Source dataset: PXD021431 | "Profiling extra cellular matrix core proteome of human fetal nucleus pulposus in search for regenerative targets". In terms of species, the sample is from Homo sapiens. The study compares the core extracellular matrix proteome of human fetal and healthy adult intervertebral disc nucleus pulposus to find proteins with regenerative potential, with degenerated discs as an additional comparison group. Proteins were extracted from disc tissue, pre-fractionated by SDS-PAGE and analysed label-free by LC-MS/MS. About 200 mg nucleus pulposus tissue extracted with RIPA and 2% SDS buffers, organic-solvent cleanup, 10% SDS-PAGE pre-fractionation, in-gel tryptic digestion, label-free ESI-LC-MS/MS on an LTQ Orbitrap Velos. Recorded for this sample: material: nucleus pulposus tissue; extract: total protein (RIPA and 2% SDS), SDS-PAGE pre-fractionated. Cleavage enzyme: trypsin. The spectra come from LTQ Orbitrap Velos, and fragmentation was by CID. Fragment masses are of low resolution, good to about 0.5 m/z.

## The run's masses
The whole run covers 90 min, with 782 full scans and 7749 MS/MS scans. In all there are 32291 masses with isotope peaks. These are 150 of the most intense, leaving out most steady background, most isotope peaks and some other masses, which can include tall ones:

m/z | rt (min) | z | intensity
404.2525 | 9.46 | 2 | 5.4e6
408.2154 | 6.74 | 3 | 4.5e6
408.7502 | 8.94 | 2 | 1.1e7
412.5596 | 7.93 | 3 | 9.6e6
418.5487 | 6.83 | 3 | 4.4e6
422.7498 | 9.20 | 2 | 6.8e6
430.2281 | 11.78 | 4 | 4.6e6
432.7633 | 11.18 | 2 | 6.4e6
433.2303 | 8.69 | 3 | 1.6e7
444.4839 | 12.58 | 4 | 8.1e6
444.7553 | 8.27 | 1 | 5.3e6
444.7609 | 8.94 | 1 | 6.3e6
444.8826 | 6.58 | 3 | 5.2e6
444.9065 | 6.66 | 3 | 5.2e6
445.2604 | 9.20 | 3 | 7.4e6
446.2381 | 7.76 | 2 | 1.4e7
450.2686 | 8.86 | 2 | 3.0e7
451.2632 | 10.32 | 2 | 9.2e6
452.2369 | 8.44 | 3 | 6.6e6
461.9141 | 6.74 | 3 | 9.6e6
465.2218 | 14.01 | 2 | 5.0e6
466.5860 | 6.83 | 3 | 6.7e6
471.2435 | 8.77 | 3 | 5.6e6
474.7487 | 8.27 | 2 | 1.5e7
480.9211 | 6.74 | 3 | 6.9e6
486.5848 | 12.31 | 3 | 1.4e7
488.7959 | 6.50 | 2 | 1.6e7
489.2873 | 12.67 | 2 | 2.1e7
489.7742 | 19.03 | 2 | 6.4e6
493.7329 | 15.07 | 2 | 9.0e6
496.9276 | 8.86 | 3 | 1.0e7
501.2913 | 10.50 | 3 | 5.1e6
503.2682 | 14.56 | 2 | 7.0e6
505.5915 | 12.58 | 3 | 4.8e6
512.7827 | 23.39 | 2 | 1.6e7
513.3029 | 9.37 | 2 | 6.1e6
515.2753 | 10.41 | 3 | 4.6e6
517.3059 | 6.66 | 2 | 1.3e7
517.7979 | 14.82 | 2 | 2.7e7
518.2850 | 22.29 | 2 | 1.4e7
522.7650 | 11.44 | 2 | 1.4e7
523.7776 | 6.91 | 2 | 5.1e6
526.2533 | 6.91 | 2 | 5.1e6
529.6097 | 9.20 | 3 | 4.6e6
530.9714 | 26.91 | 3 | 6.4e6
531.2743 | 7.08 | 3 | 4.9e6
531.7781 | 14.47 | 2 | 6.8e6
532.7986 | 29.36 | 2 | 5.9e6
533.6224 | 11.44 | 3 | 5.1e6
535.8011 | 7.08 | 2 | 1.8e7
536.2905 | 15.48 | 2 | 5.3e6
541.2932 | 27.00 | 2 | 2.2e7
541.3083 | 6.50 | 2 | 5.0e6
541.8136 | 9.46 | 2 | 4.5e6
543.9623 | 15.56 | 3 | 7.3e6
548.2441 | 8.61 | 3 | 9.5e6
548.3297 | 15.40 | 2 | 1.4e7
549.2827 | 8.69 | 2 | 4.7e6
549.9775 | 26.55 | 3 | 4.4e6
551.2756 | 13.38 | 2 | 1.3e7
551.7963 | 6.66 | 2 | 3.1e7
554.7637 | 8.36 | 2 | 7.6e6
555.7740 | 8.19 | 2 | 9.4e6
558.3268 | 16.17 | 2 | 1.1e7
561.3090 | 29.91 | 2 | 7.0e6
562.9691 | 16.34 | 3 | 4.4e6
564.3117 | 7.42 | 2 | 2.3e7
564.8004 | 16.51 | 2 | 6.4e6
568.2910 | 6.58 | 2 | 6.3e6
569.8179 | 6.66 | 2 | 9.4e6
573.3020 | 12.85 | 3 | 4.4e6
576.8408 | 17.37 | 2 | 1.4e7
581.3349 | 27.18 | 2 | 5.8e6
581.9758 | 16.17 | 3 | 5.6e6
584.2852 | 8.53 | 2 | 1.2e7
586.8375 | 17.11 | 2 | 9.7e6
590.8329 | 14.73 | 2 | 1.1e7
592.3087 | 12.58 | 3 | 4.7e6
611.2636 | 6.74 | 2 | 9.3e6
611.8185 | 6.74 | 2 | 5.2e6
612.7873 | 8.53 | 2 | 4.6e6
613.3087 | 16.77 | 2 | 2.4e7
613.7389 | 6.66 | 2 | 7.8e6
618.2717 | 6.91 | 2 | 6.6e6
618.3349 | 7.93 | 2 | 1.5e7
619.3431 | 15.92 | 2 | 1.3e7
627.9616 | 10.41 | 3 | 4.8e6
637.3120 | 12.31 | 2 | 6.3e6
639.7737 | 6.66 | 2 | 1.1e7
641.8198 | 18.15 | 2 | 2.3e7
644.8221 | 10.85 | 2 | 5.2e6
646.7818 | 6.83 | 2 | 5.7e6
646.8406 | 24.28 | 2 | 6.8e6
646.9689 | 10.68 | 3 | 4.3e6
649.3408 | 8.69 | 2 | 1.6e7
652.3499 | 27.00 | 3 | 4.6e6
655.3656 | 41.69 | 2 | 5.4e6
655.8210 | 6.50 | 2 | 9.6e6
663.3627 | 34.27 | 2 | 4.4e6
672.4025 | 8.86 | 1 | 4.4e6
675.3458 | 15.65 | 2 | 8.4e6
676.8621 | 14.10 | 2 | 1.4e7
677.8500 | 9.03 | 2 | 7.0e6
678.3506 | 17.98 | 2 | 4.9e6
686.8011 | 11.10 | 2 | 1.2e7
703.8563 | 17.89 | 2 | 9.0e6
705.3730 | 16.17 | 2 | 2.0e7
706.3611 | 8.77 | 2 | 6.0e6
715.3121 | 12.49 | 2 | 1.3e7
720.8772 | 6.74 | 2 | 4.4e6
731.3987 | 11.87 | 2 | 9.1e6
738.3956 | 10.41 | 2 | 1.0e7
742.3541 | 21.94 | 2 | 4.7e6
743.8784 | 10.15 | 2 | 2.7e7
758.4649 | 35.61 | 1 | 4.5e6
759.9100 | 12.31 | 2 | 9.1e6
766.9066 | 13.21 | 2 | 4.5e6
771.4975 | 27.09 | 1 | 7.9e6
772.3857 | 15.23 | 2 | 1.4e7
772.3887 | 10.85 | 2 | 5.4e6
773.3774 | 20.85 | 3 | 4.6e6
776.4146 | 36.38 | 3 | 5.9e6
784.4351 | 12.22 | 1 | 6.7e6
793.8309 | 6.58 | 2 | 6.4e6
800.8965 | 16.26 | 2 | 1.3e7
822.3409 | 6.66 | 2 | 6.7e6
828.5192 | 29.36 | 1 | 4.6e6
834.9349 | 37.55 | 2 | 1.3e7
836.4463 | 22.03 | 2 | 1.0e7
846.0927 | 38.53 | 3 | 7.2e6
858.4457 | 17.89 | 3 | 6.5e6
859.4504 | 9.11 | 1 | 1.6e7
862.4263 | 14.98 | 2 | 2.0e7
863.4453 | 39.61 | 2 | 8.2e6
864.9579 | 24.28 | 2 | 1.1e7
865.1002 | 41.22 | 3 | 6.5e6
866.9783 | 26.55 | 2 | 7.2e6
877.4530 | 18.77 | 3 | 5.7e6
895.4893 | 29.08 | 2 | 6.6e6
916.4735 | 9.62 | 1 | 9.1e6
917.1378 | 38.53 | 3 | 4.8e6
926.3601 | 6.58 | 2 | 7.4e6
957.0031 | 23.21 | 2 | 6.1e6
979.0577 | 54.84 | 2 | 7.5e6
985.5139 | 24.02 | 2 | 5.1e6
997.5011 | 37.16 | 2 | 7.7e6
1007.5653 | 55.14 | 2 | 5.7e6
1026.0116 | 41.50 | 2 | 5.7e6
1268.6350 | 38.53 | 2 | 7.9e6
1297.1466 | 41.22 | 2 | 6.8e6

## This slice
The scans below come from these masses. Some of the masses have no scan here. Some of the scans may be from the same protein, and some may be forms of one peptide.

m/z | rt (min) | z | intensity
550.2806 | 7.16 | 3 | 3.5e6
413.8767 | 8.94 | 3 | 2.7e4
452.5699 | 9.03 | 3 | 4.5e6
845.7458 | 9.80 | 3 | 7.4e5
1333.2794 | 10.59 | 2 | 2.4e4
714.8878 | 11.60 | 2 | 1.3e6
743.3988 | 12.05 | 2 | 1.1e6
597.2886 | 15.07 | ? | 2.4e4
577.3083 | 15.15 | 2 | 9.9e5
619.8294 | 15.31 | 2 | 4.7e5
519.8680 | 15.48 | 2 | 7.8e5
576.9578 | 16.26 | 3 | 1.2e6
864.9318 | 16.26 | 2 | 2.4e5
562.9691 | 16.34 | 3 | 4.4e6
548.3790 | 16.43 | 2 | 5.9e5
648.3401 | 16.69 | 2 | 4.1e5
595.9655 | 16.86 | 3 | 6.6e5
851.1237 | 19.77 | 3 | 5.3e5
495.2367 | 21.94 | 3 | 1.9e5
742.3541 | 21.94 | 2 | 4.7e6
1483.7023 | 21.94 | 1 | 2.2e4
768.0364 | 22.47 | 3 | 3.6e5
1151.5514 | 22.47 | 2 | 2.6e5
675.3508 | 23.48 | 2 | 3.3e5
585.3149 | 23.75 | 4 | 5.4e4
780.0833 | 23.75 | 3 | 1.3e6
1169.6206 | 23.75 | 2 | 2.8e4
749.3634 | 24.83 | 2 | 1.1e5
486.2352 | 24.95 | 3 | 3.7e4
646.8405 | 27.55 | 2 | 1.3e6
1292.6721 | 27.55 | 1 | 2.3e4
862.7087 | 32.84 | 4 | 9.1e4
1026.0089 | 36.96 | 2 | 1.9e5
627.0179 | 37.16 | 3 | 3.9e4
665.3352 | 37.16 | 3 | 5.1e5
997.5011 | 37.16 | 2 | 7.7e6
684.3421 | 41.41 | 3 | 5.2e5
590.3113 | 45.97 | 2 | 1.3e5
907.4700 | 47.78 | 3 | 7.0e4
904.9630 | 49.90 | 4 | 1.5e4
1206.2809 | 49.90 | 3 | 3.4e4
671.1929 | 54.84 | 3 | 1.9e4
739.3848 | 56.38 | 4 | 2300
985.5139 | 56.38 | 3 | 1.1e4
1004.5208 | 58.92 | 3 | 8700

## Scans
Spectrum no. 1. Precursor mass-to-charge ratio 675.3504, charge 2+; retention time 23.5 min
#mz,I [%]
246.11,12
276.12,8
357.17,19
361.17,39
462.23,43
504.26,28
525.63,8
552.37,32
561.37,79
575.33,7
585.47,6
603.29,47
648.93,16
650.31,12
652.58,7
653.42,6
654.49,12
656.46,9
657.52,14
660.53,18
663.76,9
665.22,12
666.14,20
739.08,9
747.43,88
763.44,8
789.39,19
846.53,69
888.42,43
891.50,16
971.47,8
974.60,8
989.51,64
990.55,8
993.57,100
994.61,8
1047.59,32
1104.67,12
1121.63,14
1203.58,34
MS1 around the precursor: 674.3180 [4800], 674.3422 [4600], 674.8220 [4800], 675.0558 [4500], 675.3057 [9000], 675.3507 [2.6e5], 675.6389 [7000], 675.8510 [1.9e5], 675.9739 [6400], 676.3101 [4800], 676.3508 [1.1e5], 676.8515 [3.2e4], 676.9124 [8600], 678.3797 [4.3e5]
Interpreted peaks: 246.11: y2, 357.17: b3, 361.17: y3, 462.23: y4, 504.26: b4, 561.37: y5, 575.33: a5, 585.47: b5-H2O, 603.29: b5, 666.14: prec-H2O²⁺, 747.43: y6, 789.39: b6, 846.53: y7, 888.42: b7, 971.47: b8-H2O, 989.51: b8, 990.55: b8+i, 993.57: y8, 994.61: y8+i, 1104.67: b9 or y9-NH3, 1121.63: y9, 1203.58: b10
Candidate: DLQFVE[+57.0215]VTDVK, fairly high
From: Fibronectin (FN1, P02751)

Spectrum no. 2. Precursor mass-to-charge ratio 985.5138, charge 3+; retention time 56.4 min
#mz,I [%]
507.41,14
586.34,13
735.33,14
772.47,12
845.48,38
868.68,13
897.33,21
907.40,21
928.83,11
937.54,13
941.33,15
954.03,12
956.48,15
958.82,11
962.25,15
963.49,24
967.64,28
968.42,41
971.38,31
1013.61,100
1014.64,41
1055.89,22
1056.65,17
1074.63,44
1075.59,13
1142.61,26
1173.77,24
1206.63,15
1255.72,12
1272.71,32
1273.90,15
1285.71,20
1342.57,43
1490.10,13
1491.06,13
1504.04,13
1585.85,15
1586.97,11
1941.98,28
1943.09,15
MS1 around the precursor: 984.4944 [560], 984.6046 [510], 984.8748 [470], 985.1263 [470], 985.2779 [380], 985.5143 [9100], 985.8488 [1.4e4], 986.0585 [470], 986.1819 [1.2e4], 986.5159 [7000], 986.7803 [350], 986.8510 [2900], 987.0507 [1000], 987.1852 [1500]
Interpreted peaks: 507.41: y10²⁺, 772.47: b7-NH3, 845.48: y8, 907.40: b17²⁺, 941.33: y18²⁺, 971.38: b18²⁺, 1013.61: y10, 1014.64: y10+i, 1055.89: b20²⁺, 1074.63: b10, 1075.59: b10+i, 1142.61: y11, 1173.77: b11, 1206.63: b23²⁺, 1255.72: y12, 1272.71: b12, 1273.90: b12+i, 1342.57: b26²⁺, 1585.85: b15, 1586.97: b15+i, 1941.98: b18, 1943.09: b18+i
Candidate: FTPSEQVEGVVVTLVNLEPAPGFSANPR, fairly high
From: Cartilage intermediate layer protein 2 (CILP2, Q8IUL8)

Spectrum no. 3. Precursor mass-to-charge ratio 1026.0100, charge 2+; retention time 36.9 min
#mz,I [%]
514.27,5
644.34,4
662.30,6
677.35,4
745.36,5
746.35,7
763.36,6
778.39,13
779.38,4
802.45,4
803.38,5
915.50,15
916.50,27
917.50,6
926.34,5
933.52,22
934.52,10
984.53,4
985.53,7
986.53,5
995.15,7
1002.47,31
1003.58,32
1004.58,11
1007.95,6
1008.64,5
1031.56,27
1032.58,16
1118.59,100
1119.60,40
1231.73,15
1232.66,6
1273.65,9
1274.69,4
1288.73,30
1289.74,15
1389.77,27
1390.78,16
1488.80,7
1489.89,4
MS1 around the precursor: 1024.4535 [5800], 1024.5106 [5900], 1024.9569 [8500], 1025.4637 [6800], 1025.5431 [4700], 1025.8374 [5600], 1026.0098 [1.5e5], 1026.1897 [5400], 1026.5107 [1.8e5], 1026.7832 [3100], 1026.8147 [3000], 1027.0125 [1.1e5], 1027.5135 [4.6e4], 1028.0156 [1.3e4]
Interpreted peaks: nothing assigned
Candidate: unidentified

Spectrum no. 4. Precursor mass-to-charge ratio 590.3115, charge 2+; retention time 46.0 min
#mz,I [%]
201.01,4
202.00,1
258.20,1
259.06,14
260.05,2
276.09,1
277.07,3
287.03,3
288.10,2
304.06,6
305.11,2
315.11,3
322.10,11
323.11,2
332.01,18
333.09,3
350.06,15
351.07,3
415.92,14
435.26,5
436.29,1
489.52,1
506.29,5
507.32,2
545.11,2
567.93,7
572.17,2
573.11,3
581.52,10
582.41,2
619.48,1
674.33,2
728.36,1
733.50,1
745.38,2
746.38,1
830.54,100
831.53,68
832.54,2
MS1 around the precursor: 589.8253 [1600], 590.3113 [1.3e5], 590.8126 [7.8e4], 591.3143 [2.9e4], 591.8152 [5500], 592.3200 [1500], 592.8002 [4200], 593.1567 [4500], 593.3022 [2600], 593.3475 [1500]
Interpreted peaks: 287.03: y2-NH3, 322.10: b3, 435.26: b4, 436.29: b4+i, 506.29: b5, 507.32: b5+i, 581.52: prec-H2O²⁺
Candidate: SSFLANKQER, low; else RHGRTHTGEK via the M+1 peak, very low
More than one peptide fits the precursor and some of the fragments.
From: Kinesin-like protein KIF14 (KIF14, Q15058), if the peptide is right

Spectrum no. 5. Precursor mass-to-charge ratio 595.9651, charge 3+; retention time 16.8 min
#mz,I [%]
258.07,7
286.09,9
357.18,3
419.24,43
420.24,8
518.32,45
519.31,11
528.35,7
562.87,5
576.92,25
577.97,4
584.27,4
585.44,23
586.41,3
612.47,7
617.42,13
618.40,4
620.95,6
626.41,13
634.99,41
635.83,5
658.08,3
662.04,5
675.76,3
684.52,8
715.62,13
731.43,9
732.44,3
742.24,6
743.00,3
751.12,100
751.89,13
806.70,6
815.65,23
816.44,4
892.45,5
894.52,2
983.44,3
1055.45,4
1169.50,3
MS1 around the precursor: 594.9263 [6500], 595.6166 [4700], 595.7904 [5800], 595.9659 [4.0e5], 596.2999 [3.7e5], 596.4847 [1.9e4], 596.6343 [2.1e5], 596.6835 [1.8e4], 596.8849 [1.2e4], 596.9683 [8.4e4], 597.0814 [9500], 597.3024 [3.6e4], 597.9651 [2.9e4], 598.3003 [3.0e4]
Interpreted peaks: 258.07: a2, 286.09: b2, 357.18: b3, 419.24: y3, 420.24: y3+i, 518.32: y4, 519.31: y4+i, 528.35: b8²⁺, 585.44: b9²⁺, 617.42: y5, 618.40: y5+i, 634.99: b10²⁺, 658.08: y10²⁺, 684.52: b11²⁺, 715.62: y11²⁺, 731.43: y6, 732.44: y6+i, 751.12: y12²⁺, 815.65: y13²⁺, 892.45: b7, 894.52: y7, 1055.45: b8, 1169.50: b9
Candidate: [+57.0215]-VEADKYEYNVVPFR, medium; else VE[+57.0215]ADKYEYNVVPFR, very low
Too few site-determining ions to place the modification firmly.
From: Cartilage intermediate layer protein 2 (CILP2, Q8IUL8)

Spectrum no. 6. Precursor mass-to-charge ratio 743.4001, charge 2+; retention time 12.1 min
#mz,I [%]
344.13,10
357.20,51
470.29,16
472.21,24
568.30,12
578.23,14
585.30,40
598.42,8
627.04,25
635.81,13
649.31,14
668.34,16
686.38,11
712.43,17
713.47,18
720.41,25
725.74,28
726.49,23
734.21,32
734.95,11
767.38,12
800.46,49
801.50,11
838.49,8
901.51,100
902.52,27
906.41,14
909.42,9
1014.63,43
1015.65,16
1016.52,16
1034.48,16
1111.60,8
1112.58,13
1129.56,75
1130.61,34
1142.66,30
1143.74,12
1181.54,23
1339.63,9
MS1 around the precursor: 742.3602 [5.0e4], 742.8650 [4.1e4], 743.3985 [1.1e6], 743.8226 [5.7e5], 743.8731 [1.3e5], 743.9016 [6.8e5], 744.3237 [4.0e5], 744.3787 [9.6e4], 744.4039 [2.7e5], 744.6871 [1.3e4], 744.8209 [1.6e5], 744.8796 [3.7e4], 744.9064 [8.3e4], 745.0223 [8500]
Interpreted peaks: 344.13: b3, 357.20: y3, 470.29: y4, 472.21: b4, 568.30: b5-NH3, 585.30: b5, 598.42: y5, 627.04: y11-H2O²⁺, 635.81: y11²⁺, 668.34: b6-H2O, 686.38: b6, 713.47: y6, 734.21: prec-H2O²⁺, 800.46: y7, 801.50: y7+i, 901.51: y8, 902.52: y8+i, 1014.63: y9, 1015.65: y9+i, 1016.52: b9, 1111.60: b10-H2O, 1112.58: b10-NH3, 1129.56: b10, 1130.61: b10+i, 1142.66: y10, 1143.74: y10+i, 1339.63: b12
Candidate: [+57.0215]-TGQQLTSDQLPIK, medium
From: Target of Nesh-SH3 (ABI3BP, Q7Z7G0), if the peptide is right

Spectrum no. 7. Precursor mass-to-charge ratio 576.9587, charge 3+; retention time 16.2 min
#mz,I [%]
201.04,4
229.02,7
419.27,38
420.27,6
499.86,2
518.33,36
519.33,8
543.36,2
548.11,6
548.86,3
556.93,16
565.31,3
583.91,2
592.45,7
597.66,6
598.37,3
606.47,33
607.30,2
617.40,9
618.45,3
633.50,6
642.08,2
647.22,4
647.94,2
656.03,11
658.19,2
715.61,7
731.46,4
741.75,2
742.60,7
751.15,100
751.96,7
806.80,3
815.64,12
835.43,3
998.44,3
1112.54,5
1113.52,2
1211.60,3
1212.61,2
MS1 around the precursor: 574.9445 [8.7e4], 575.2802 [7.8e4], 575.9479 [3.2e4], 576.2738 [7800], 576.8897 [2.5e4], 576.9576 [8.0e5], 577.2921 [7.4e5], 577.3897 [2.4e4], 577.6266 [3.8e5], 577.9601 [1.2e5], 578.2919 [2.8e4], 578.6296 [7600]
Interpreted peaks: 229.02: b2, 419.27: y3, 420.27: y3+i, 499.86: b8²⁺, 518.33: y4, 519.33: y4+i, 543.36: b5, 556.93: b9²⁺, 606.47: b10²⁺, 617.40: y5, 618.45: y5+i, 656.03: b11²⁺, 715.61: y11²⁺, 731.46: y6, 751.15: y12²⁺, 815.64: y13²⁺, 835.43: b7, 998.44: b8, 1112.54: b9, 1113.52: b9+i, 1211.60: b10, 1212.61: b10+i
Candidate: VEADKYEYNVVPFR, high
From: Cartilage intermediate layer protein 2 (CILP2, Q8IUL8)

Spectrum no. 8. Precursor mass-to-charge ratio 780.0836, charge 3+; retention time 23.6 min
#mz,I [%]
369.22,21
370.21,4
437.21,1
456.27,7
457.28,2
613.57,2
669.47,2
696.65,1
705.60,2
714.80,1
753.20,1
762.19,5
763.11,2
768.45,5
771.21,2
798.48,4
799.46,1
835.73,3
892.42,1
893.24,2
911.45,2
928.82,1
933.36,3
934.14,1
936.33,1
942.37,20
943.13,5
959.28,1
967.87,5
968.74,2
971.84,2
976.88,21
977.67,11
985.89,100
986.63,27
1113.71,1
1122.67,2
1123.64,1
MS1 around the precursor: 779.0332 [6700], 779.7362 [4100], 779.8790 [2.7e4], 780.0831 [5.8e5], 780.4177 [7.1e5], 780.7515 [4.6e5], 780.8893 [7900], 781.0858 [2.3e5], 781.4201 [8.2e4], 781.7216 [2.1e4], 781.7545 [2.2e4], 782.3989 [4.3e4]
Interpreted peaks: 369.22: y3, 370.21: y3+i, 456.27: y4, 457.28: y4+i, 613.57: b12²⁺, 669.47: y6, 705.60: b14-H2O²⁺, 798.48: y7, 799.46: y7+i, 835.73: b16²⁺, 942.37: b18²⁺ or a9, 976.88: b19-H2O²⁺ or b19-NH3²⁺, 985.89: b19²⁺
Candidate: DTLTSRPAQGVVTTLENVSPPR, fairly high
From: Fibronectin (FN1, P02751)

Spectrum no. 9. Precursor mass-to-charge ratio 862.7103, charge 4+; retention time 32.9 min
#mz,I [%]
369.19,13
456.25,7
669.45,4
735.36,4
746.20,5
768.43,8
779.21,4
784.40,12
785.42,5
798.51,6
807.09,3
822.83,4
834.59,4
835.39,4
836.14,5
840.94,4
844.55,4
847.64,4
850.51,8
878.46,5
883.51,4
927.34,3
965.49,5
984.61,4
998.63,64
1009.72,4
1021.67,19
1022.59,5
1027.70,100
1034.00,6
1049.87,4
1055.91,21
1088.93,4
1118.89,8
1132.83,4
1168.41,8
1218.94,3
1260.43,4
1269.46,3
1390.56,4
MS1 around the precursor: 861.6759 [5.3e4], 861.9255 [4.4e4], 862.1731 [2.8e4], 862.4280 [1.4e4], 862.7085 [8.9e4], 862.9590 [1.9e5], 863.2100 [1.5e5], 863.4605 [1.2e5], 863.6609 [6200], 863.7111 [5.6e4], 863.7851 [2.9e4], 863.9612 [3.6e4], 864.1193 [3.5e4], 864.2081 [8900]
Interpreted peaks: nothing assigned
Candidate: unassigned

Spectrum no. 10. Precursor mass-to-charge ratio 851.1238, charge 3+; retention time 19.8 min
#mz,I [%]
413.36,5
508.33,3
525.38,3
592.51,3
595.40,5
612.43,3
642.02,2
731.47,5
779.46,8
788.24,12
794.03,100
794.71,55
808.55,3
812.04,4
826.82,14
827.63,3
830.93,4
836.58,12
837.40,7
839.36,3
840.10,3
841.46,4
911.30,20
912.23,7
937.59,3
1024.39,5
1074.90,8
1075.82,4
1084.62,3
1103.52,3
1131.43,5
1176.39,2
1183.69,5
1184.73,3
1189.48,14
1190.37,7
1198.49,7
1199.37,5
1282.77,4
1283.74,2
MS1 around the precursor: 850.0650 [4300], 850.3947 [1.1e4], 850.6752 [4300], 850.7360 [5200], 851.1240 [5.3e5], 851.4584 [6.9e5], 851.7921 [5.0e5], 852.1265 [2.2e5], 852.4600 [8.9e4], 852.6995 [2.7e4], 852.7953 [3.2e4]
Interpreted peaks: 413.36: y7²⁺, 508.33: y4-NH3, 525.38: y4, 592.51: b11²⁺, 595.40: y5-NH3, 612.43: y5, 642.02: b12²⁺, 731.47: b6, 788.24: y22-H2O³⁺ or y22-NH3³⁺, 794.03: y22³⁺, 808.55: y7-NH3, 826.82: y15²⁺, 911.30: y17²⁺, 937.59: y8-NH3, 1084.62: b10, 1183.69: b11, 1184.73: b11+i, 1189.48: b22²⁺, 1282.77: b12, 1283.74: b12+i
Candidate: [+57.0215]-DTLTSRPAQGVVTTLENVSPPRR, very low
From: Fibronectin (FN1, P02751), if the peptide is right

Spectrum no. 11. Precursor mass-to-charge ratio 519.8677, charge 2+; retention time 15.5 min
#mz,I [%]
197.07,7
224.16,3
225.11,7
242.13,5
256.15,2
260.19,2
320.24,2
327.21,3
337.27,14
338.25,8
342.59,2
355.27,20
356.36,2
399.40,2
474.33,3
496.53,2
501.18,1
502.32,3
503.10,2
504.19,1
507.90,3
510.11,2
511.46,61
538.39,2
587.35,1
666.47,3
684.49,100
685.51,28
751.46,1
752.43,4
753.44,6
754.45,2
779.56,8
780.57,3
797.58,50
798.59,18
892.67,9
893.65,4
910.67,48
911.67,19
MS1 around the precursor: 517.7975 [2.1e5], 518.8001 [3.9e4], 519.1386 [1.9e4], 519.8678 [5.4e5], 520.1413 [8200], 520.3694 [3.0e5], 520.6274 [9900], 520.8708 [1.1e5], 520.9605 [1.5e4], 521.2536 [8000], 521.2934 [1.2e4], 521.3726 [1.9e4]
Interpreted peaks: 224.16: b2-H2O, 225.11: b2-NH3, 260.19: y2, 327.21: a3, 337.27: b3-H2O, 355.27: b3, 399.40: y7²⁺, 474.33: y4, 684.49: y6, 685.51: y6+i, 779.56: b7, 797.58: y7, 798.59: y7+i, 892.67: b8, 910.67: y8, 911.67: y8+i
Candidate: KLIPITIIK, high
From: Target of Nesh-SH3 (ABI3BP, Q7Z7G0)

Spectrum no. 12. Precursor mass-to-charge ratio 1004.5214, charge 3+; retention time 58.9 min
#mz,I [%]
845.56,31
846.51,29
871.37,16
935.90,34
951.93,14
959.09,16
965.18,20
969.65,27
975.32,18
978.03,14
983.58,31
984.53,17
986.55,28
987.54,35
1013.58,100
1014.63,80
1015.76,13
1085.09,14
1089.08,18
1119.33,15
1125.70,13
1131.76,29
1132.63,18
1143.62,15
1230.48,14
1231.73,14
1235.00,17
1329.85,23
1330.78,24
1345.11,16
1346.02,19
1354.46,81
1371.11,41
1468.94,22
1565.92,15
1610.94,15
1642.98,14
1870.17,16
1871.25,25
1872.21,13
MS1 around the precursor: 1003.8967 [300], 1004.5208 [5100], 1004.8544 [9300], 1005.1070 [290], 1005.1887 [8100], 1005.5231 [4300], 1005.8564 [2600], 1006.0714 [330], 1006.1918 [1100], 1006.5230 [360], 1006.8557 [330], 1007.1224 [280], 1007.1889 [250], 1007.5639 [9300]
Interpreted peaks: 845.56: y8, 935.90: b17²⁺, 1013.58: y10, 1014.63: y10+i, 1125.70: y11-NH3, 1131.76: b10, 1132.63: b10+i, 1235.00: b23²⁺, 1329.85: b12, 1371.11: b26²⁺, 1468.94: y14, 1642.98: b15, 1870.17: b17
Candidate: [+57.0215]-FTPSEQVEGVVVTLVNLEPAPGFSANPR, very low
From: Cartilage intermediate layer protein 2 (CILP2, Q8IUL8), if the peptide is right

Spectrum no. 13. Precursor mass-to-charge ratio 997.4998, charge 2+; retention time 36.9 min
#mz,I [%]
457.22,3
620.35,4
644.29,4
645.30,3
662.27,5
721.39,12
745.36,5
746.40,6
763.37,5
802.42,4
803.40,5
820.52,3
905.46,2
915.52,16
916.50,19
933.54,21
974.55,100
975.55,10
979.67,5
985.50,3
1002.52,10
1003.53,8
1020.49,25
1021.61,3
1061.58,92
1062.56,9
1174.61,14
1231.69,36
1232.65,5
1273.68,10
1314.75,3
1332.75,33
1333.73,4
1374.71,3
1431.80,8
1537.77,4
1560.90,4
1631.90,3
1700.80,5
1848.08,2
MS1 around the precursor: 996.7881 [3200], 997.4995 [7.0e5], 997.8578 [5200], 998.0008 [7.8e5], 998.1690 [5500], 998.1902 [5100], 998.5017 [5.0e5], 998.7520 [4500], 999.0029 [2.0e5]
Interpreted peaks: 457.22: y3, 620.35: y4, 644.29: b6-H2O, 662.27: b6, 721.39: y5, 745.36: b7-H2O, 746.40: b7-NH3, 763.37: b7, 905.46: a9, 915.52: b9-H2O, 916.50: b9-NH3, 933.54: b9, 974.55: y8, 975.55: y8+i, 1002.52: b10-H2O, 1020.49: b10, 1021.61: b10+i, 1061.58: y9, 1062.56: y9+i, 1174.61: y10 or b12, 1231.69: y11, 1232.65: y11+i, 1273.68: b13, 1314.75: y12-H2O, 1332.75: y12, 1333.73: y12+i, 1374.71: b14, 1431.80: y13, 1537.77: b15, 1560.90: y14, 1631.90: y15, 1700.80: b16, 1848.08: b17
Candidate: NTFAEVTGLSPGVTYYFK, high
From: Fibronectin (FN1, P02751)

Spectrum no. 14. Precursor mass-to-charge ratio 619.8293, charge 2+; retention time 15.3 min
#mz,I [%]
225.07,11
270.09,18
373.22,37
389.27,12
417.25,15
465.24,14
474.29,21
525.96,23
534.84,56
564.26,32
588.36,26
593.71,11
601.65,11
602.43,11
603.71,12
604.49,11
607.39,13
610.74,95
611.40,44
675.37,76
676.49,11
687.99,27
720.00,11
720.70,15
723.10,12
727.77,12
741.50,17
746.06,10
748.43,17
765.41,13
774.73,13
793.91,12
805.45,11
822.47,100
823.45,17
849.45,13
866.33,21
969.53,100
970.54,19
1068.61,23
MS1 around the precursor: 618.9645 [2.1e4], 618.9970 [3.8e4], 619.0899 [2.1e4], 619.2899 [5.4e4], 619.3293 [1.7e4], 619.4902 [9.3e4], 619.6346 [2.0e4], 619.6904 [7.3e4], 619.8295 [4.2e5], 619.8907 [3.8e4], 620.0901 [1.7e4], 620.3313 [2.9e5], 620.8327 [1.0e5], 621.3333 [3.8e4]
Interpreted peaks: 270.09: b3, 373.22: y3, 389.27: a4, 417.25: b4, 474.29: y4, 525.96: y9-H2O²⁺, 534.84: y9²⁺, 564.26: b5, 588.36: y5, 610.74: prec-H2O²⁺, 675.37: y6, 676.49: y6+i, 748.43: b7-NH3, 765.41: b7, 805.45: y7-NH3, 822.47: y7, 823.45: y7+i, 849.45: b8-NH3, 866.33: b8, 969.53: y8, 970.54: y8+i, 1068.61: y9
Candidate: VAVFFSNTPTR, high
From: Collagen alpha-3(VI) chain (COL6A3, P12111)

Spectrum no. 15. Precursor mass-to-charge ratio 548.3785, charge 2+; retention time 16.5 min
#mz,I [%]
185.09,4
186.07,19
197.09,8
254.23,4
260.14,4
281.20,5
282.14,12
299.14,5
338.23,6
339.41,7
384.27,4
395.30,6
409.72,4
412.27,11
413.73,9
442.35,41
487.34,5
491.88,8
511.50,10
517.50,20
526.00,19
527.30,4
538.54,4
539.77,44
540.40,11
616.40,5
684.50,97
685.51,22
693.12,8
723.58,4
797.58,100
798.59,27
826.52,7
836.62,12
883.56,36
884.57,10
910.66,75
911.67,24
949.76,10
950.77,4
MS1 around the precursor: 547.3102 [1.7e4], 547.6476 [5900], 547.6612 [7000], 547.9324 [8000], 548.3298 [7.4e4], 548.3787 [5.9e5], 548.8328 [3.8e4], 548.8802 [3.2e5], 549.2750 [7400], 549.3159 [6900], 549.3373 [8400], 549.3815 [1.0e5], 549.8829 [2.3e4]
Relative to scan 11, the neutral mass is about 57.02 Da heavier. Shared peaks include scan 11's y2, y6, y7 and y8. Shifted by that mass: that scan's b3 to 412.27, b7 to 836.62, b8 to 949.76.
Interpreted peaks: 186.07: b1, 260.14: y2, 281.20: b2-H2O, 282.14: b2-NH3, 299.14: b2, 384.27: a3, 395.30: b3-NH3, 412.27: b3, 539.77: prec-H2O²⁺, 684.50: y6, 685.51: y6+i, 723.58: b6, 797.58: y7, 798.59: y7+i, 836.62: b7, 910.66: y8, 911.67: y8+i, 949.76: b8, 950.77: b8+i
Candidate: [+57.0215]-KLIPITIIK, fairly high
From: Target of Nesh-SH3 (ABI3BP, Q7Z7G0)

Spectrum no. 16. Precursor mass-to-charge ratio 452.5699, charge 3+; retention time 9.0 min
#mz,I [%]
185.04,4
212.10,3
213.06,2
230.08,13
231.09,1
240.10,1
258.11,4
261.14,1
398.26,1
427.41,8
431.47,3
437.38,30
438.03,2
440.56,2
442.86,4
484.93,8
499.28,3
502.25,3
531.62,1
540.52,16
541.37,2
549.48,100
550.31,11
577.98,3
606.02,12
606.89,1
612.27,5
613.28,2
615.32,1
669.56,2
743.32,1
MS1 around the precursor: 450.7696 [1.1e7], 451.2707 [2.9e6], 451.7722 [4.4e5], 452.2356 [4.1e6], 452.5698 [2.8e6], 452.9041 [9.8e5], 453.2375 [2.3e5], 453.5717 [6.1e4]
Interpreted peaks: 427.41: y8²⁺, 502.25: b4
Candidate: [+57.0215]-NKSDLKVDSGVH, very low
From: Histone deacetylase complex subunit SAP30 (SAP30, O75446), if the peptide is right

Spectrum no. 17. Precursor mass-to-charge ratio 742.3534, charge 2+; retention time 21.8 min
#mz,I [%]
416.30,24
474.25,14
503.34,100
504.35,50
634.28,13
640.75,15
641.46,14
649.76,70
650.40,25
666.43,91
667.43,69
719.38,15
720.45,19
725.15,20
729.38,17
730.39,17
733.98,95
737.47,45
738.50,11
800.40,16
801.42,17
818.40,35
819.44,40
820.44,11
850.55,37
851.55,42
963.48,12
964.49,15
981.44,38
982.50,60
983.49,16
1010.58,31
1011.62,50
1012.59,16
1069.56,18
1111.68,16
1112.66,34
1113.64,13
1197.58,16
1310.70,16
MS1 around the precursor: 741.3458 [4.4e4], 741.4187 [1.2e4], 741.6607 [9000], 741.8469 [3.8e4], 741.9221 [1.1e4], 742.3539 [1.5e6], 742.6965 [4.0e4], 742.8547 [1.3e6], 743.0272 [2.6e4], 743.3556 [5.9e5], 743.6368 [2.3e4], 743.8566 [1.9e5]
Interpreted peaks: 416.30: y3, 474.25: b4, 503.34: y4, 634.28: b5, 649.76: y10²⁺, 666.43: y5, 719.38: a6 or y6-H2O, 720.45: y6-NH3, 729.38: b6-H2O, 737.47: y6, 738.50: y6+i, 800.40: b7-H2O, 818.40: b7, 850.55: y7, 963.48: b8-H2O, 981.44: b8, 1010.58: y8, 1111.68: y9
Candidate: GEWTC[+57.0215]IAYSQLR, high
From: Fibronectin (FN1, P02751)

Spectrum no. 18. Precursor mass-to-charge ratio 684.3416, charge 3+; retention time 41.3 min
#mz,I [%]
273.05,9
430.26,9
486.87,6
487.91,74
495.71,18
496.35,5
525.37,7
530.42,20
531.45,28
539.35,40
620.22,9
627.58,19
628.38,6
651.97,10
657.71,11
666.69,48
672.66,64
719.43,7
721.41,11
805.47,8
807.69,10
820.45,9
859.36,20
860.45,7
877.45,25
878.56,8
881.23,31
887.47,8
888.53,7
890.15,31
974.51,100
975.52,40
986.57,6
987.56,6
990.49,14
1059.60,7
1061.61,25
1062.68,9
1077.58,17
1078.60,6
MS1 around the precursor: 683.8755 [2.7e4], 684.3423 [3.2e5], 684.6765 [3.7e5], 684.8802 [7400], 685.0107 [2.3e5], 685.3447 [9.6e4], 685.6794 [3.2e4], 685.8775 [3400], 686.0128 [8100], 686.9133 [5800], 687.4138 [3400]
Interpreted peaks: 273.05: b2, 486.87: b9-H2O²⁺, 487.91: y8²⁺, 495.71: b9²⁺, 530.42: b10-H2O²⁺, 531.45: y9²⁺, 539.35: b10²⁺, 620.22: b5 or y4, 666.69: y12²⁺, 719.43: b6, 721.41: y5, 820.45: y6 or b7, 859.36: b8-H2O or y7-H2O, 877.45: y7 or b8, 890.15: y16²⁺, 974.51: y8, 975.52: y8+i, 990.49: b9, 1059.60: b10-H2O, 1061.61: y9, 1062.68: y9+i, 1077.58: b10, 1078.60: b10+i
Candidate: [+57.0215]-NTFAEVTGLSPGVTYYFK, very low
From: Fibronectin (FN1, P02751), if the peptide is right

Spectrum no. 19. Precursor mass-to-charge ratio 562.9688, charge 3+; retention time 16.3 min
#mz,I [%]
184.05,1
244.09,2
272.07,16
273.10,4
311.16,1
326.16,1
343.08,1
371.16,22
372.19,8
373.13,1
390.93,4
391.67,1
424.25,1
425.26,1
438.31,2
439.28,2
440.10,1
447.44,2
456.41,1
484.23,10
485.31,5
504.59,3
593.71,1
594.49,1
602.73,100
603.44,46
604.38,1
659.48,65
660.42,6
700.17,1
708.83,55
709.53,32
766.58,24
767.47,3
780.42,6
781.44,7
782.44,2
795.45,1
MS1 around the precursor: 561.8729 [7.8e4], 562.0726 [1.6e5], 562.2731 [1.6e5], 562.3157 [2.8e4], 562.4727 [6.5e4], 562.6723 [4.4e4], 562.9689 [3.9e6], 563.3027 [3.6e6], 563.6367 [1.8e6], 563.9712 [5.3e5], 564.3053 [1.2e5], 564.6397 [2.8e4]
Interpreted peaks: 244.09: a2, 272.07: b2, 371.16: b3, 372.19: b3+i, 390.93: y7²⁺, 484.23: b4, 504.59: y9²⁺, 602.73: y11²⁺, 708.83: y13²⁺, 780.42: y7
Candidate: [+57.0215]-VDVIPVNLPGEHGQR, very low
From: Fibronectin (FN1, P02751), if the peptide is right

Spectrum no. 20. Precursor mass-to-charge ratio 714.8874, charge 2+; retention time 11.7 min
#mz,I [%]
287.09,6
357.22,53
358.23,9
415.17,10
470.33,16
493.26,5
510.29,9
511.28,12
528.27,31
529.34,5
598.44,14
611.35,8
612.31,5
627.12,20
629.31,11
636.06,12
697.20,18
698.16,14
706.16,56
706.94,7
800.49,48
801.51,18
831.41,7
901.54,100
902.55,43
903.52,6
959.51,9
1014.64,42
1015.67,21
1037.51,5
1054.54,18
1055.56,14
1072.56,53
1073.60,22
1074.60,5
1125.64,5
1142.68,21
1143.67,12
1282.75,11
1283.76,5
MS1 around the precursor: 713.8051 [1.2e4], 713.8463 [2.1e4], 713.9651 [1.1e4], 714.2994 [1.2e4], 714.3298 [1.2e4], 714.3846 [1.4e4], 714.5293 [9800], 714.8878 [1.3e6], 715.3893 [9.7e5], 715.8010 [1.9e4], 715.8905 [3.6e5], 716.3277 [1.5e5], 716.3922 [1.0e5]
Interpreted peaks: 287.09: b3, 357.22: y3, 358.23: y3+i, 415.17: b4, 470.33: y4, 510.29: b5-H2O, 511.28: b5-NH3, 528.27: b5, 529.34: b5+i, 598.44: y5, 611.35: b6-H2O, 627.12: y11-H2O²⁺, 629.31: b6, 636.06: y11²⁺, 706.16: prec-H2O²⁺, 800.49: y7, 801.51: y7+i, 831.41: b8, 901.54: y8, 902.55: y8+i, 959.51: b9, 1014.64: y9, 1015.67: y9+i, 1054.54: b10-H2O, 1072.56: b10, 1073.60: b10+i, 1125.64: y10-NH3, 1142.68: y10, 1143.67: y10+i, 1282.75: b12, 1283.76: b12+i
Candidate: TGQQLTSDQLPIK, high
From: Target of Nesh-SH3 (ABI3BP, Q7Z7G0)

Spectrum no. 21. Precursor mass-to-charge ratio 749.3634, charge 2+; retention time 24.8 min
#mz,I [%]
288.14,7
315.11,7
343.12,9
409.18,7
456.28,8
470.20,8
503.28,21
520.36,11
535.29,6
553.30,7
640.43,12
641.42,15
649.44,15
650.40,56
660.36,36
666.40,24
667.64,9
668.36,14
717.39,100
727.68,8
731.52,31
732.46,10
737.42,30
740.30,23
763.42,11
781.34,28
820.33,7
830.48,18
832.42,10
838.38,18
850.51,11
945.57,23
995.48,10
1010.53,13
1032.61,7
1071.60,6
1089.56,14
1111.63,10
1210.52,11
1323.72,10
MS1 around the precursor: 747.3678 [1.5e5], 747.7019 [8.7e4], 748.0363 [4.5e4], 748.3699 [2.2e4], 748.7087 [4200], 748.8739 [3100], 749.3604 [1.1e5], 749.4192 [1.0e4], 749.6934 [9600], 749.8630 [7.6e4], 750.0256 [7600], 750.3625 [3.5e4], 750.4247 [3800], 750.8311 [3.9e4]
Compared with scan 17, this peptide measures about 14.02 Da heavier. Shared peaks include scan 17's y4, y5, y6, y7, y8 and y9. Moved by the same mass: scan 17's b7 to 832.42, b8 to 995.48.
Interpreted peaks: 288.14: y2, 470.20: b4-H2O, 503.28: y4, 640.43: y10-H2O²⁺, 649.44: y10²⁺ or y5-NH3, 666.40: y5, 737.42: y6, 740.30: prec-H2O²⁺, 832.42: b7, 850.51: y7, 995.48: b8, 1010.53: y8, 1111.63: y9, 1210.52: b10, 1323.72: b11
Candidate: GE[+14.0157]WTC[+57.0215]IAYSQLR, fairly high
From: Fibronectin (FN1, P02751)

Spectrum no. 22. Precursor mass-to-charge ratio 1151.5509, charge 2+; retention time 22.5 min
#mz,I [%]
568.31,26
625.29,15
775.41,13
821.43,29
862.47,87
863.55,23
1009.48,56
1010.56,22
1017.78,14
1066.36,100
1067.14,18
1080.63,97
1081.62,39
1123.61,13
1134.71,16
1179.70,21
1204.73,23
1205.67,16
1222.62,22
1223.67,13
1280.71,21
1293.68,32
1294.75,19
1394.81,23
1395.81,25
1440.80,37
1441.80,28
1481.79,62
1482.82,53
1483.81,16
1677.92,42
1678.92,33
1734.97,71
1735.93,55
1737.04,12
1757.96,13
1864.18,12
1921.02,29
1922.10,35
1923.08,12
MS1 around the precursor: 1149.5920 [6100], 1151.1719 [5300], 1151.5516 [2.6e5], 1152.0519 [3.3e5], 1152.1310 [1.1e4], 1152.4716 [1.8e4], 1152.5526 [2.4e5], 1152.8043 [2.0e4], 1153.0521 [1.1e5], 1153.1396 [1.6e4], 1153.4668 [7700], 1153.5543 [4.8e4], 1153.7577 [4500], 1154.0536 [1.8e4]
Interpreted peaks: 568.31: b5, 625.29: b6, 775.41: y7, 821.43: b8, 862.47: y8, 863.55: y8+i, 1009.48: y9, 1010.56: y9+i, 1017.78: y20²⁺, 1066.36: y21²⁺, 1080.63: y10, 1081.62: y10+i, 1123.61: b11, 1179.70: y11, 1204.73: b12-H2O, 1222.62: b12, 1223.67: b12+i, 1280.71: y12, 1293.68: b13, 1294.75: b13+i, 1394.81: y13, 1395.81: y13+i, 1440.80: b14, 1441.80: b14+i, 1481.79: y14, 1482.82: y14+i, 1677.92: y16, 1678.92: y16+i, 1734.97: y17, 1735.93: y17+i, 1757.96: b17, 1921.02: y19, 1922.10: y19+i
Candidate: [+57.0215]-NPLGEGPVSNTVAFSTESADPR, medium
From: Target of Nesh-SH3 (ABI3BP, Q7Z7G0), if the peptide is right

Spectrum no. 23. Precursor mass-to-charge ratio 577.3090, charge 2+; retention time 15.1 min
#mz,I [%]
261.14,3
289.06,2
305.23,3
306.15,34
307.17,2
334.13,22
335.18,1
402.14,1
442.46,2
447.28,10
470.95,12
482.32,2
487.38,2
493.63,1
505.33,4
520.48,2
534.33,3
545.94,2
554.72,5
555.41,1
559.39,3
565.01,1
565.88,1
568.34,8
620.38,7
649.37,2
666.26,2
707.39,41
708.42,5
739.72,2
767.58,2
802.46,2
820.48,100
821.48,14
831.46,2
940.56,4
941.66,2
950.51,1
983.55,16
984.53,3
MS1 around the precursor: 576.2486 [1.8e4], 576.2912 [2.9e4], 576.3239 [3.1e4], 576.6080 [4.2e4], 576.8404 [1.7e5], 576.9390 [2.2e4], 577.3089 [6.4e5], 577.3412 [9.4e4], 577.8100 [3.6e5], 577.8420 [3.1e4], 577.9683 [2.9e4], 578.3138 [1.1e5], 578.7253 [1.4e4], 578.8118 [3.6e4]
Interpreted peaks: 305.23: y3, 306.15: a2, 334.13: b2, 447.28: b3, 505.33: y5, 534.33: b4, 568.34: prec-H2O²⁺, 620.38: y6, 649.37: b5, 707.39: y7, 802.46: y8-H2O, 820.48: y8, 821.48: y8+i, 950.51: b8, 983.55: y9, 984.53: y9+i
Candidate: [+57.0215]-IYLSDSLTGK, low
From: Target of Nesh-SH3 (ABI3BP, Q7Z7G0), if the peptide is right

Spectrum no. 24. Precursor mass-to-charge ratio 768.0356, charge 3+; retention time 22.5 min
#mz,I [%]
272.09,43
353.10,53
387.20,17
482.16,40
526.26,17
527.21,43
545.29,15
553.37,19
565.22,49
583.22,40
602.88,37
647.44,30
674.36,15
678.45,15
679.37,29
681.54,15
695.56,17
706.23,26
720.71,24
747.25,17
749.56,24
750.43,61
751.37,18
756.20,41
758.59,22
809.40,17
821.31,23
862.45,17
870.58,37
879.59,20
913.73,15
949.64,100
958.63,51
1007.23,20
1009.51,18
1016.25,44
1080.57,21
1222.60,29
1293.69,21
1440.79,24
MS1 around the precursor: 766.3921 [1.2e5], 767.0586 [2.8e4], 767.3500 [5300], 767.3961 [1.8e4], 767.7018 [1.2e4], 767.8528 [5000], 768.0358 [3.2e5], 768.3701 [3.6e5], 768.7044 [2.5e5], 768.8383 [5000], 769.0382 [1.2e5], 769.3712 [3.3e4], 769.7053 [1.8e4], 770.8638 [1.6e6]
Interpreted peaks: 272.09: y2, 387.20: y3, 545.29: y5, 553.37: b11-H2O²⁺, 602.88: b12-H2O²⁺, 647.44: b13²⁺, 674.36: y6, 720.71: b14²⁺, 821.31: b8, 862.45: y8, 870.58: b17-H2O²⁺, 879.59: b17²⁺, 949.64: b19-H2O²⁺, 958.63: b19²⁺, 1007.23: b20-H2O²⁺, 1009.51: y9, 1016.25: b20²⁺, 1080.57: y10, 1222.60: b12, 1293.69: b13, 1440.79: b14
Candidate: [+57.0215]-NPLGEGPVSNTVAFSTESADPR, very low
From: Target of Nesh-SH3 (ABI3BP, Q7Z7G0), if the peptide is right

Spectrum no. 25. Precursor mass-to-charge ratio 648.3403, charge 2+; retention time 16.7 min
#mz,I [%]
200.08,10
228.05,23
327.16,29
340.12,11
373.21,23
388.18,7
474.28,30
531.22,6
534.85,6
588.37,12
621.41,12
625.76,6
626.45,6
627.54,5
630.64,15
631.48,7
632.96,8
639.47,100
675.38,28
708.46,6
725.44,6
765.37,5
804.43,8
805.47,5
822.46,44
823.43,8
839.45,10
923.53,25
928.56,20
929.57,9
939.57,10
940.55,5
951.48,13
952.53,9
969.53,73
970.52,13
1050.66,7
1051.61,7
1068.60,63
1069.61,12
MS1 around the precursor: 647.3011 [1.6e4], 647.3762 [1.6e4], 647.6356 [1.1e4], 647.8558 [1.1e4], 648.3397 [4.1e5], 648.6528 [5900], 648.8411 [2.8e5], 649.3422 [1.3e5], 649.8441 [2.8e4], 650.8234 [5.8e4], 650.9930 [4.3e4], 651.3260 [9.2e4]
Compared with scan 14, the neutral mass is about 57.02 Da heavier. Shared peaks include scan 14's y3, y5, y6, y7, y8, y9 and y9²⁺. Moved by the same mass: scan 14's b3 to 327.16, b5 to 621.41, b8 to 923.53.
Interpreted peaks: 200.08: a2, 228.05: b2, 327.16: b3, 373.21: y3, 474.28: y4 or b4, 534.85: y9²⁺, 588.37: y5, 621.41: b5, 639.47: prec-H2O²⁺, 675.38: y6, 708.46: b6, 822.46: y7, 823.43: y7+i, 923.53: b8, 951.48: y8-H2O, 969.53: y8, 970.52: y8+i, 1050.66: y9-H2O, 1051.61: y9-NH3, 1068.60: y9, 1069.61: y9+i
Candidate: [+57.0215]-VAVFFSNTPTR, medium
From: Collagen alpha-3(VI) chain (COL6A3, P12111), if the peptide is right

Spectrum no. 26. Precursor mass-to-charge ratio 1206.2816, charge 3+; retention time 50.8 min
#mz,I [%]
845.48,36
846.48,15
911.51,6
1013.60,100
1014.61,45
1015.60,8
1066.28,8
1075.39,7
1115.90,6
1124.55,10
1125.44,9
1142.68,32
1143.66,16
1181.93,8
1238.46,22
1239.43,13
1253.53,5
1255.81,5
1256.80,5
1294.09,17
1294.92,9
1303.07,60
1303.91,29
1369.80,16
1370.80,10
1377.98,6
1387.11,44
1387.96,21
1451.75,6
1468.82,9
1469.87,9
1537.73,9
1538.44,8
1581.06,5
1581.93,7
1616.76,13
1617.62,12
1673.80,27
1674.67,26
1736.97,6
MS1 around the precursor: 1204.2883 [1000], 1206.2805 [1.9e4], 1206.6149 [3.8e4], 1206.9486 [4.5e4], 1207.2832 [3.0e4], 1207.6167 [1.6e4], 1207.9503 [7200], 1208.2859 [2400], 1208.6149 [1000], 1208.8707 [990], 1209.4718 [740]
Compared with scan 2, this peptide measures about 662.30 Da heavier. Shared peaks include that scan's y8, y10, y11 and y12. Moved by the same mass, divided by the ion's charge: that scan's b10 to 1736.97 (b16 here), b17²⁺ to 1238.46 (b23²⁺ here), b20²⁺ to 1387.11 (b26²⁺ here), b23²⁺ to 1537.73 (b29²⁺ here), b26²⁺ to 1673.80 (b32²⁺ here).
Interpreted peaks: 845.48: y8, 846.48: y8+i, 911.51: b8, 1013.60: y10, 1014.61: y10+i, 1066.28: b20-H2O²⁺, 1142.68: y11, 1143.66: y11+i, 1181.93: b22²⁺, 1238.46: b23²⁺, 1255.81: y12, 1256.80: y12+i, 1303.07: b24²⁺, 1369.80: y13, 1370.80: y13+i, 1377.98: b26-H2O²⁺, 1387.11: b26²⁺, 1451.75: b13, 1468.82: y14, 1469.87: y14+i, 1537.73: b29²⁺, 1581.06: b30²⁺, 1581.93: y15, 1616.76: b31²⁺, 1673.80: b32²⁺, 1736.97: b16
Candidate: AYANDKFTPSEQVEGVVVTLVNLEPAPGFSANPR, fairly high
From: Cartilage intermediate layer protein 2 (CILP2, Q8IUL8)

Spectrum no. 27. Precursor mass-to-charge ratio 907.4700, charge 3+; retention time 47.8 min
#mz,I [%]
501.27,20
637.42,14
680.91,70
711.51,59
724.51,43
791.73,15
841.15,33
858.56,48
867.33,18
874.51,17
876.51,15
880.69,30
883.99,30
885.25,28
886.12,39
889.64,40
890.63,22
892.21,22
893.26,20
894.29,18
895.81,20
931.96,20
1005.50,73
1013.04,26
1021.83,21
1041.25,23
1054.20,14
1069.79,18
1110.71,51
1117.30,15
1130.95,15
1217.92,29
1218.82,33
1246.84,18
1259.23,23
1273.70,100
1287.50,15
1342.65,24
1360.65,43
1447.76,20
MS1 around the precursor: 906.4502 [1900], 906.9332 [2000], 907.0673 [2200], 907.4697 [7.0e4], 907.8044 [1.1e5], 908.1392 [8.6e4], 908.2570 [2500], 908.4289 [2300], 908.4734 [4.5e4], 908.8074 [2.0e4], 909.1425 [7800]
Interpreted peaks: nothing assigned
Candidate: none found

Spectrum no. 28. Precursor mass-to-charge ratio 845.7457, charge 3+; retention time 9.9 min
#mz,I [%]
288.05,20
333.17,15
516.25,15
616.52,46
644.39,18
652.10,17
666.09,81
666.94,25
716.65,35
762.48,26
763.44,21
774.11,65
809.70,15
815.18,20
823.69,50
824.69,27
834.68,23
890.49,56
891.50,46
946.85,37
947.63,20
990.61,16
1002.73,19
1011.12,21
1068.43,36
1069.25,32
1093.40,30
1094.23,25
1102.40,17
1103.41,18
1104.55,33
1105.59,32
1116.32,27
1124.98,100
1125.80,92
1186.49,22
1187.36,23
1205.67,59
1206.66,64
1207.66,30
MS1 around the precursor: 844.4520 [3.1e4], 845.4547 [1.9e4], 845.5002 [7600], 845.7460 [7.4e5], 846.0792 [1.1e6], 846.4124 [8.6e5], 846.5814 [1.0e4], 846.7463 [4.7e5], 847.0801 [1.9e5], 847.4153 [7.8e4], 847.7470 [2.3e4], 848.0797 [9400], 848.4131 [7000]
Interpreted peaks: 288.05: b2, 333.17: y3, 516.25: b4, 616.52: b10²⁺, 644.39: b5, 666.09: b11²⁺, 716.65: b12²⁺, 762.48: y7, 774.11: b13²⁺, 823.69: b14²⁺, 890.49: y8, 946.85: y17²⁺, 1068.43: y19²⁺, 1093.40: b19-H2O²⁺ or b19-NH3²⁺, 1102.40: b19²⁺, 1103.41: b9, 1104.55: y10, 1124.98: y20²⁺, 1205.67: y11
Candidate: [+57.0215]-TEIDKPSQM[+15.9949]QVTDVQDNSISVK, very low; else TE[+57.0215]IDKPSQM[+15.9949]QVTDVQDNSISVK, very low; else [+57.0215]-TEIDKP[+15.9949]SQMQVTDVQDNSISVK, very low
Too few site-determining ions to place the modification firmly.
From: Fibronectin (FN1, P02751), if the peptide is right

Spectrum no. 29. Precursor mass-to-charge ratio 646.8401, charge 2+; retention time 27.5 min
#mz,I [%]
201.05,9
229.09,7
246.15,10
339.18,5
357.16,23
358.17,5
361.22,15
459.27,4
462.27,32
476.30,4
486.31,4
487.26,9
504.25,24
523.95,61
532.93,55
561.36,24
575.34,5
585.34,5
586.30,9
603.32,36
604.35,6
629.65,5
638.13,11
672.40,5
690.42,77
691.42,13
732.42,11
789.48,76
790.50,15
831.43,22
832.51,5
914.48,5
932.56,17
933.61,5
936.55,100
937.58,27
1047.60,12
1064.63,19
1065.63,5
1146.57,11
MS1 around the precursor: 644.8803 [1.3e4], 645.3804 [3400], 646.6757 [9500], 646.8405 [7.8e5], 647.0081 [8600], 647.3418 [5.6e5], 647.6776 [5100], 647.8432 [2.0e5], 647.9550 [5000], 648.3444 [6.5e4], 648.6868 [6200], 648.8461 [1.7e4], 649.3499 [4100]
Against scan 1, the neutral mass is about 57.02 Da lighter. The peaks in common include that scan's b3, b4, b5, y2, y3, y4 and y5. Shifted by that mass: that scan's b6 to 732.42, b7 to 831.43, b8 to 932.56, b10 to 1146.57, y6 to 690.42.
Interpreted peaks: 201.05: a2, 246.15: y2, 339.18: b3-H2O, 357.16: b3, 358.17: b3+i, 361.22: y3, 462.27: y4, 476.30: a4, 486.31: b4-H2O, 487.26: b4-NH3, 504.25: b4, 523.95: y9-H2O²⁺, 532.93: y9²⁺, 561.36: y5, 575.34: a5, 585.34: b5-H2O, 586.30: b5-NH3, 603.32: b5, 604.35: b5+i, 638.13: prec-H2O²⁺, 672.40: y6-H2O, 690.42: y6, 691.42: y6+i, 732.42: b6, 789.48: y7, 790.50: y7+i, 831.43: b7, 832.51: b7+i, 914.48: b8-H2O, 932.56: b8, 933.61: b8+i, 936.55: y8, 937.58: y8+i, 1047.60: b9 or y9-NH3, 1064.63: y9, 1065.63: y9+i, 1146.57: b10
Candidate: DLQFVEVTDVK, high
From: Fibronectin (FN1, P02751)

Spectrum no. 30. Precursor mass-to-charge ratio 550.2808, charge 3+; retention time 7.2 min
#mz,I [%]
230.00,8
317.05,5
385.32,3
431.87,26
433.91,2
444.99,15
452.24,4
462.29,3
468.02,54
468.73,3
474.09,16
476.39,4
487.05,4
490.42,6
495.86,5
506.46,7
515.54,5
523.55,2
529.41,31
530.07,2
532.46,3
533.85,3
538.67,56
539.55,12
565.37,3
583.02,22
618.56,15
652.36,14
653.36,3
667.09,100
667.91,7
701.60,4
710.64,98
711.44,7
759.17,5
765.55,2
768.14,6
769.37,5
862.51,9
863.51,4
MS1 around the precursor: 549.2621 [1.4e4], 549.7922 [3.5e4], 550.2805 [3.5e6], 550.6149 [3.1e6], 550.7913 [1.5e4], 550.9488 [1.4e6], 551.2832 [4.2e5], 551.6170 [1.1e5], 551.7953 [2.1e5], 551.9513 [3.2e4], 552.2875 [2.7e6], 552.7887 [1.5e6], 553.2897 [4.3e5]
Interpreted peaks: 230.00: b2, 317.05: b3, 431.87: y7²⁺, 444.99: y12³⁺, 452.24: y3, 474.09: y13³⁺, 495.86: y8²⁺, 565.37: y4, 583.02: y10²⁺, 618.56: y11²⁺, 652.36: y5, 653.36: y5+i, 667.09: y12²⁺, 710.64: y13²⁺, 765.55: y6, 768.14: y14²⁺, 862.51: y7, 863.51: y7+i
Candidate: [+57.0215]-GDSPASSKPISINYR, medium
From: Fibronectin (FN1, P02751), if the peptide is right

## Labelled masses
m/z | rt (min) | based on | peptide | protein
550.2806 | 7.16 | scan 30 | [+57.0215]-GDSPASSKPISINYR (uncertain) | FN1, if the peptide is right
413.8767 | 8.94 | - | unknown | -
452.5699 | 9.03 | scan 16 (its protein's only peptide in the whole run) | [+57.0215]-NKSDLKVDSGVH (only a guess) | SAP30, if the peptide is right (rests on one peptide)
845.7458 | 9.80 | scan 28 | [+57.0215]-TEIDKPSQM[+15.9949]QVTDVQDNSISVK (only a guess) | FN1, if the peptide is right
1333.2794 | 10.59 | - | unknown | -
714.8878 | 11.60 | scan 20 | TGQQLTSDQLPIK | ABI3BP
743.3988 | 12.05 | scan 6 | [+57.0215]-TGQQLTSDQLPIK (uncertain) | ABI3BP, if the peptide is right
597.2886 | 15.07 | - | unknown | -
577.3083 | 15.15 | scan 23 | [+57.0215]-IYLSDSLTGK (uncertain) | ABI3BP, if the peptide is right
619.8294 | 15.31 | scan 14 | VAVFFSNTPTR | COL6A3
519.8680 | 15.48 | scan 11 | KLIPITIIK | ABI3BP
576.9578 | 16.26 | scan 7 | VEADKYEYNVVPFR | CILP2
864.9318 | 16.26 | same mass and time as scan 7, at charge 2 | VEADKYEYNVVPFR | CILP2
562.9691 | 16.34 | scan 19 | [+57.0215]-VDVIPVNLPGEHGQR (only a guess) | FN1, if the peptide is right
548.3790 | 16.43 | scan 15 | [+57.0215]-KLIPITIIK | ABI3BP
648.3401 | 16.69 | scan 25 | [+57.0215]-VAVFFSNTPTR (uncertain) | COL6A3, if the peptide is right
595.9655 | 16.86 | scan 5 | [+57.0215]-VEADKYEYNVVPFR (site uncertain) | CILP2
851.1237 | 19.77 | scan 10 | [+57.0215]-DTLTSRPAQGVVTTLENVSPPRR (only a guess) | FN1, if the peptide is right
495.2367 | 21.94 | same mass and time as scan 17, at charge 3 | GEWTC[+57.0215]IAYSQLR | FN1
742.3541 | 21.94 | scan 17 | GEWTC[+57.0215]IAYSQLR | FN1
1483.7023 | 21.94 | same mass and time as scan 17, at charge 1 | GEWTC[+57.0215]IAYSQLR | FN1
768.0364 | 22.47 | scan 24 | [+57.0215]-NPLGEGPVSNTVAFSTESADPR (only a guess) | ABI3BP, if the peptide is right
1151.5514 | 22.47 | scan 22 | [+57.0215]-NPLGEGPVSNTVAFSTESADPR (uncertain) | ABI3BP, if the peptide is right
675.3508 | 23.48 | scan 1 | DLQFVE[+57.0215]VTDVK | FN1
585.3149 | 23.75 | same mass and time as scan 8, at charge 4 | DTLTSRPAQGVVTTLENVSPPR | FN1
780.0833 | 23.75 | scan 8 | DTLTSRPAQGVVTTLENVSPPR | FN1
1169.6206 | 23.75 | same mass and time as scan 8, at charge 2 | DTLTSRPAQGVVTTLENVSPPR | FN1
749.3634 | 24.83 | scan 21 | GE[+14.0157]WTC[+57.0215]IAYSQLR | FN1
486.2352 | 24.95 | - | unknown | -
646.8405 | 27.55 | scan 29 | DLQFVEVTDVK | FN1
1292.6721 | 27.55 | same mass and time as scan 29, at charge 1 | DLQFVEVTDVK | FN1
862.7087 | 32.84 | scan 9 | unknown | -
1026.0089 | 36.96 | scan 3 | unknown | -
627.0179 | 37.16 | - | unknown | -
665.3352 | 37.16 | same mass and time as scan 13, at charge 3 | NTFAEVTGLSPGVTYYFK | FN1
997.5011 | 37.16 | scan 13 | NTFAEVTGLSPGVTYYFK | FN1
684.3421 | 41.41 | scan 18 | [+57.0215]-NTFAEVTGLSPGVTYYFK (only a guess) | FN1, if the peptide is right
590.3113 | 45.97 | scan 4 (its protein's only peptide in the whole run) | SSFLANKQER (only a guess) | KIF14, if the peptide is right (rests on one peptide)
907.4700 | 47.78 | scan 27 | unknown | -
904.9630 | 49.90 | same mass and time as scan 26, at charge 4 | AYANDKFTPSEQVEGVVVTLVNLEPAPGFSANPR | CILP2
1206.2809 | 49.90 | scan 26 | AYANDKFTPSEQVEGVVVTLVNLEPAPGFSANPR | CILP2
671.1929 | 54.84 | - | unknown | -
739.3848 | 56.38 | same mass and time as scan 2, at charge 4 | FTPSEQVEGVVVTLVNLEPAPGFSANPR | CILP2
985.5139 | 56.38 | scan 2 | FTPSEQVEGVVVTLVNLEPAPGFSANPR | CILP2
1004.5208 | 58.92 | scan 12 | [+57.0215]-FTPSEQVEGVVVTLVNLEPAPGFSANPR (only a guess) | CILP2, if the peptide is right

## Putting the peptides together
- Scans 1, 8, 13, 17, 21 and 29: 4 peptides of Fibronectin (FN1, P02751). These scans cover residues 504-515, 912-922, 959-976 and 1888-1909 of its 2477 residues. Scans 10, 18, 19, 28 and 30 may belong here too.
- Scans 2, 5, 7 and 26: 3 peptides of Cartilage intermediate layer protein 2 (CILP2, Q8IUL8). These scans cover residues 743-776 and 902-915 of its 1156 residues. Scan 12 may belong here too.
- Scans 11, 15 and 20: 2 peptides of Target of Nesh-SH3 (ABI3BP, Q7Z7G0). These scans cover residues 239-247 and 1017-1029 of its 1068 residues. Scans 6, 22, 23 and 24 may belong here too.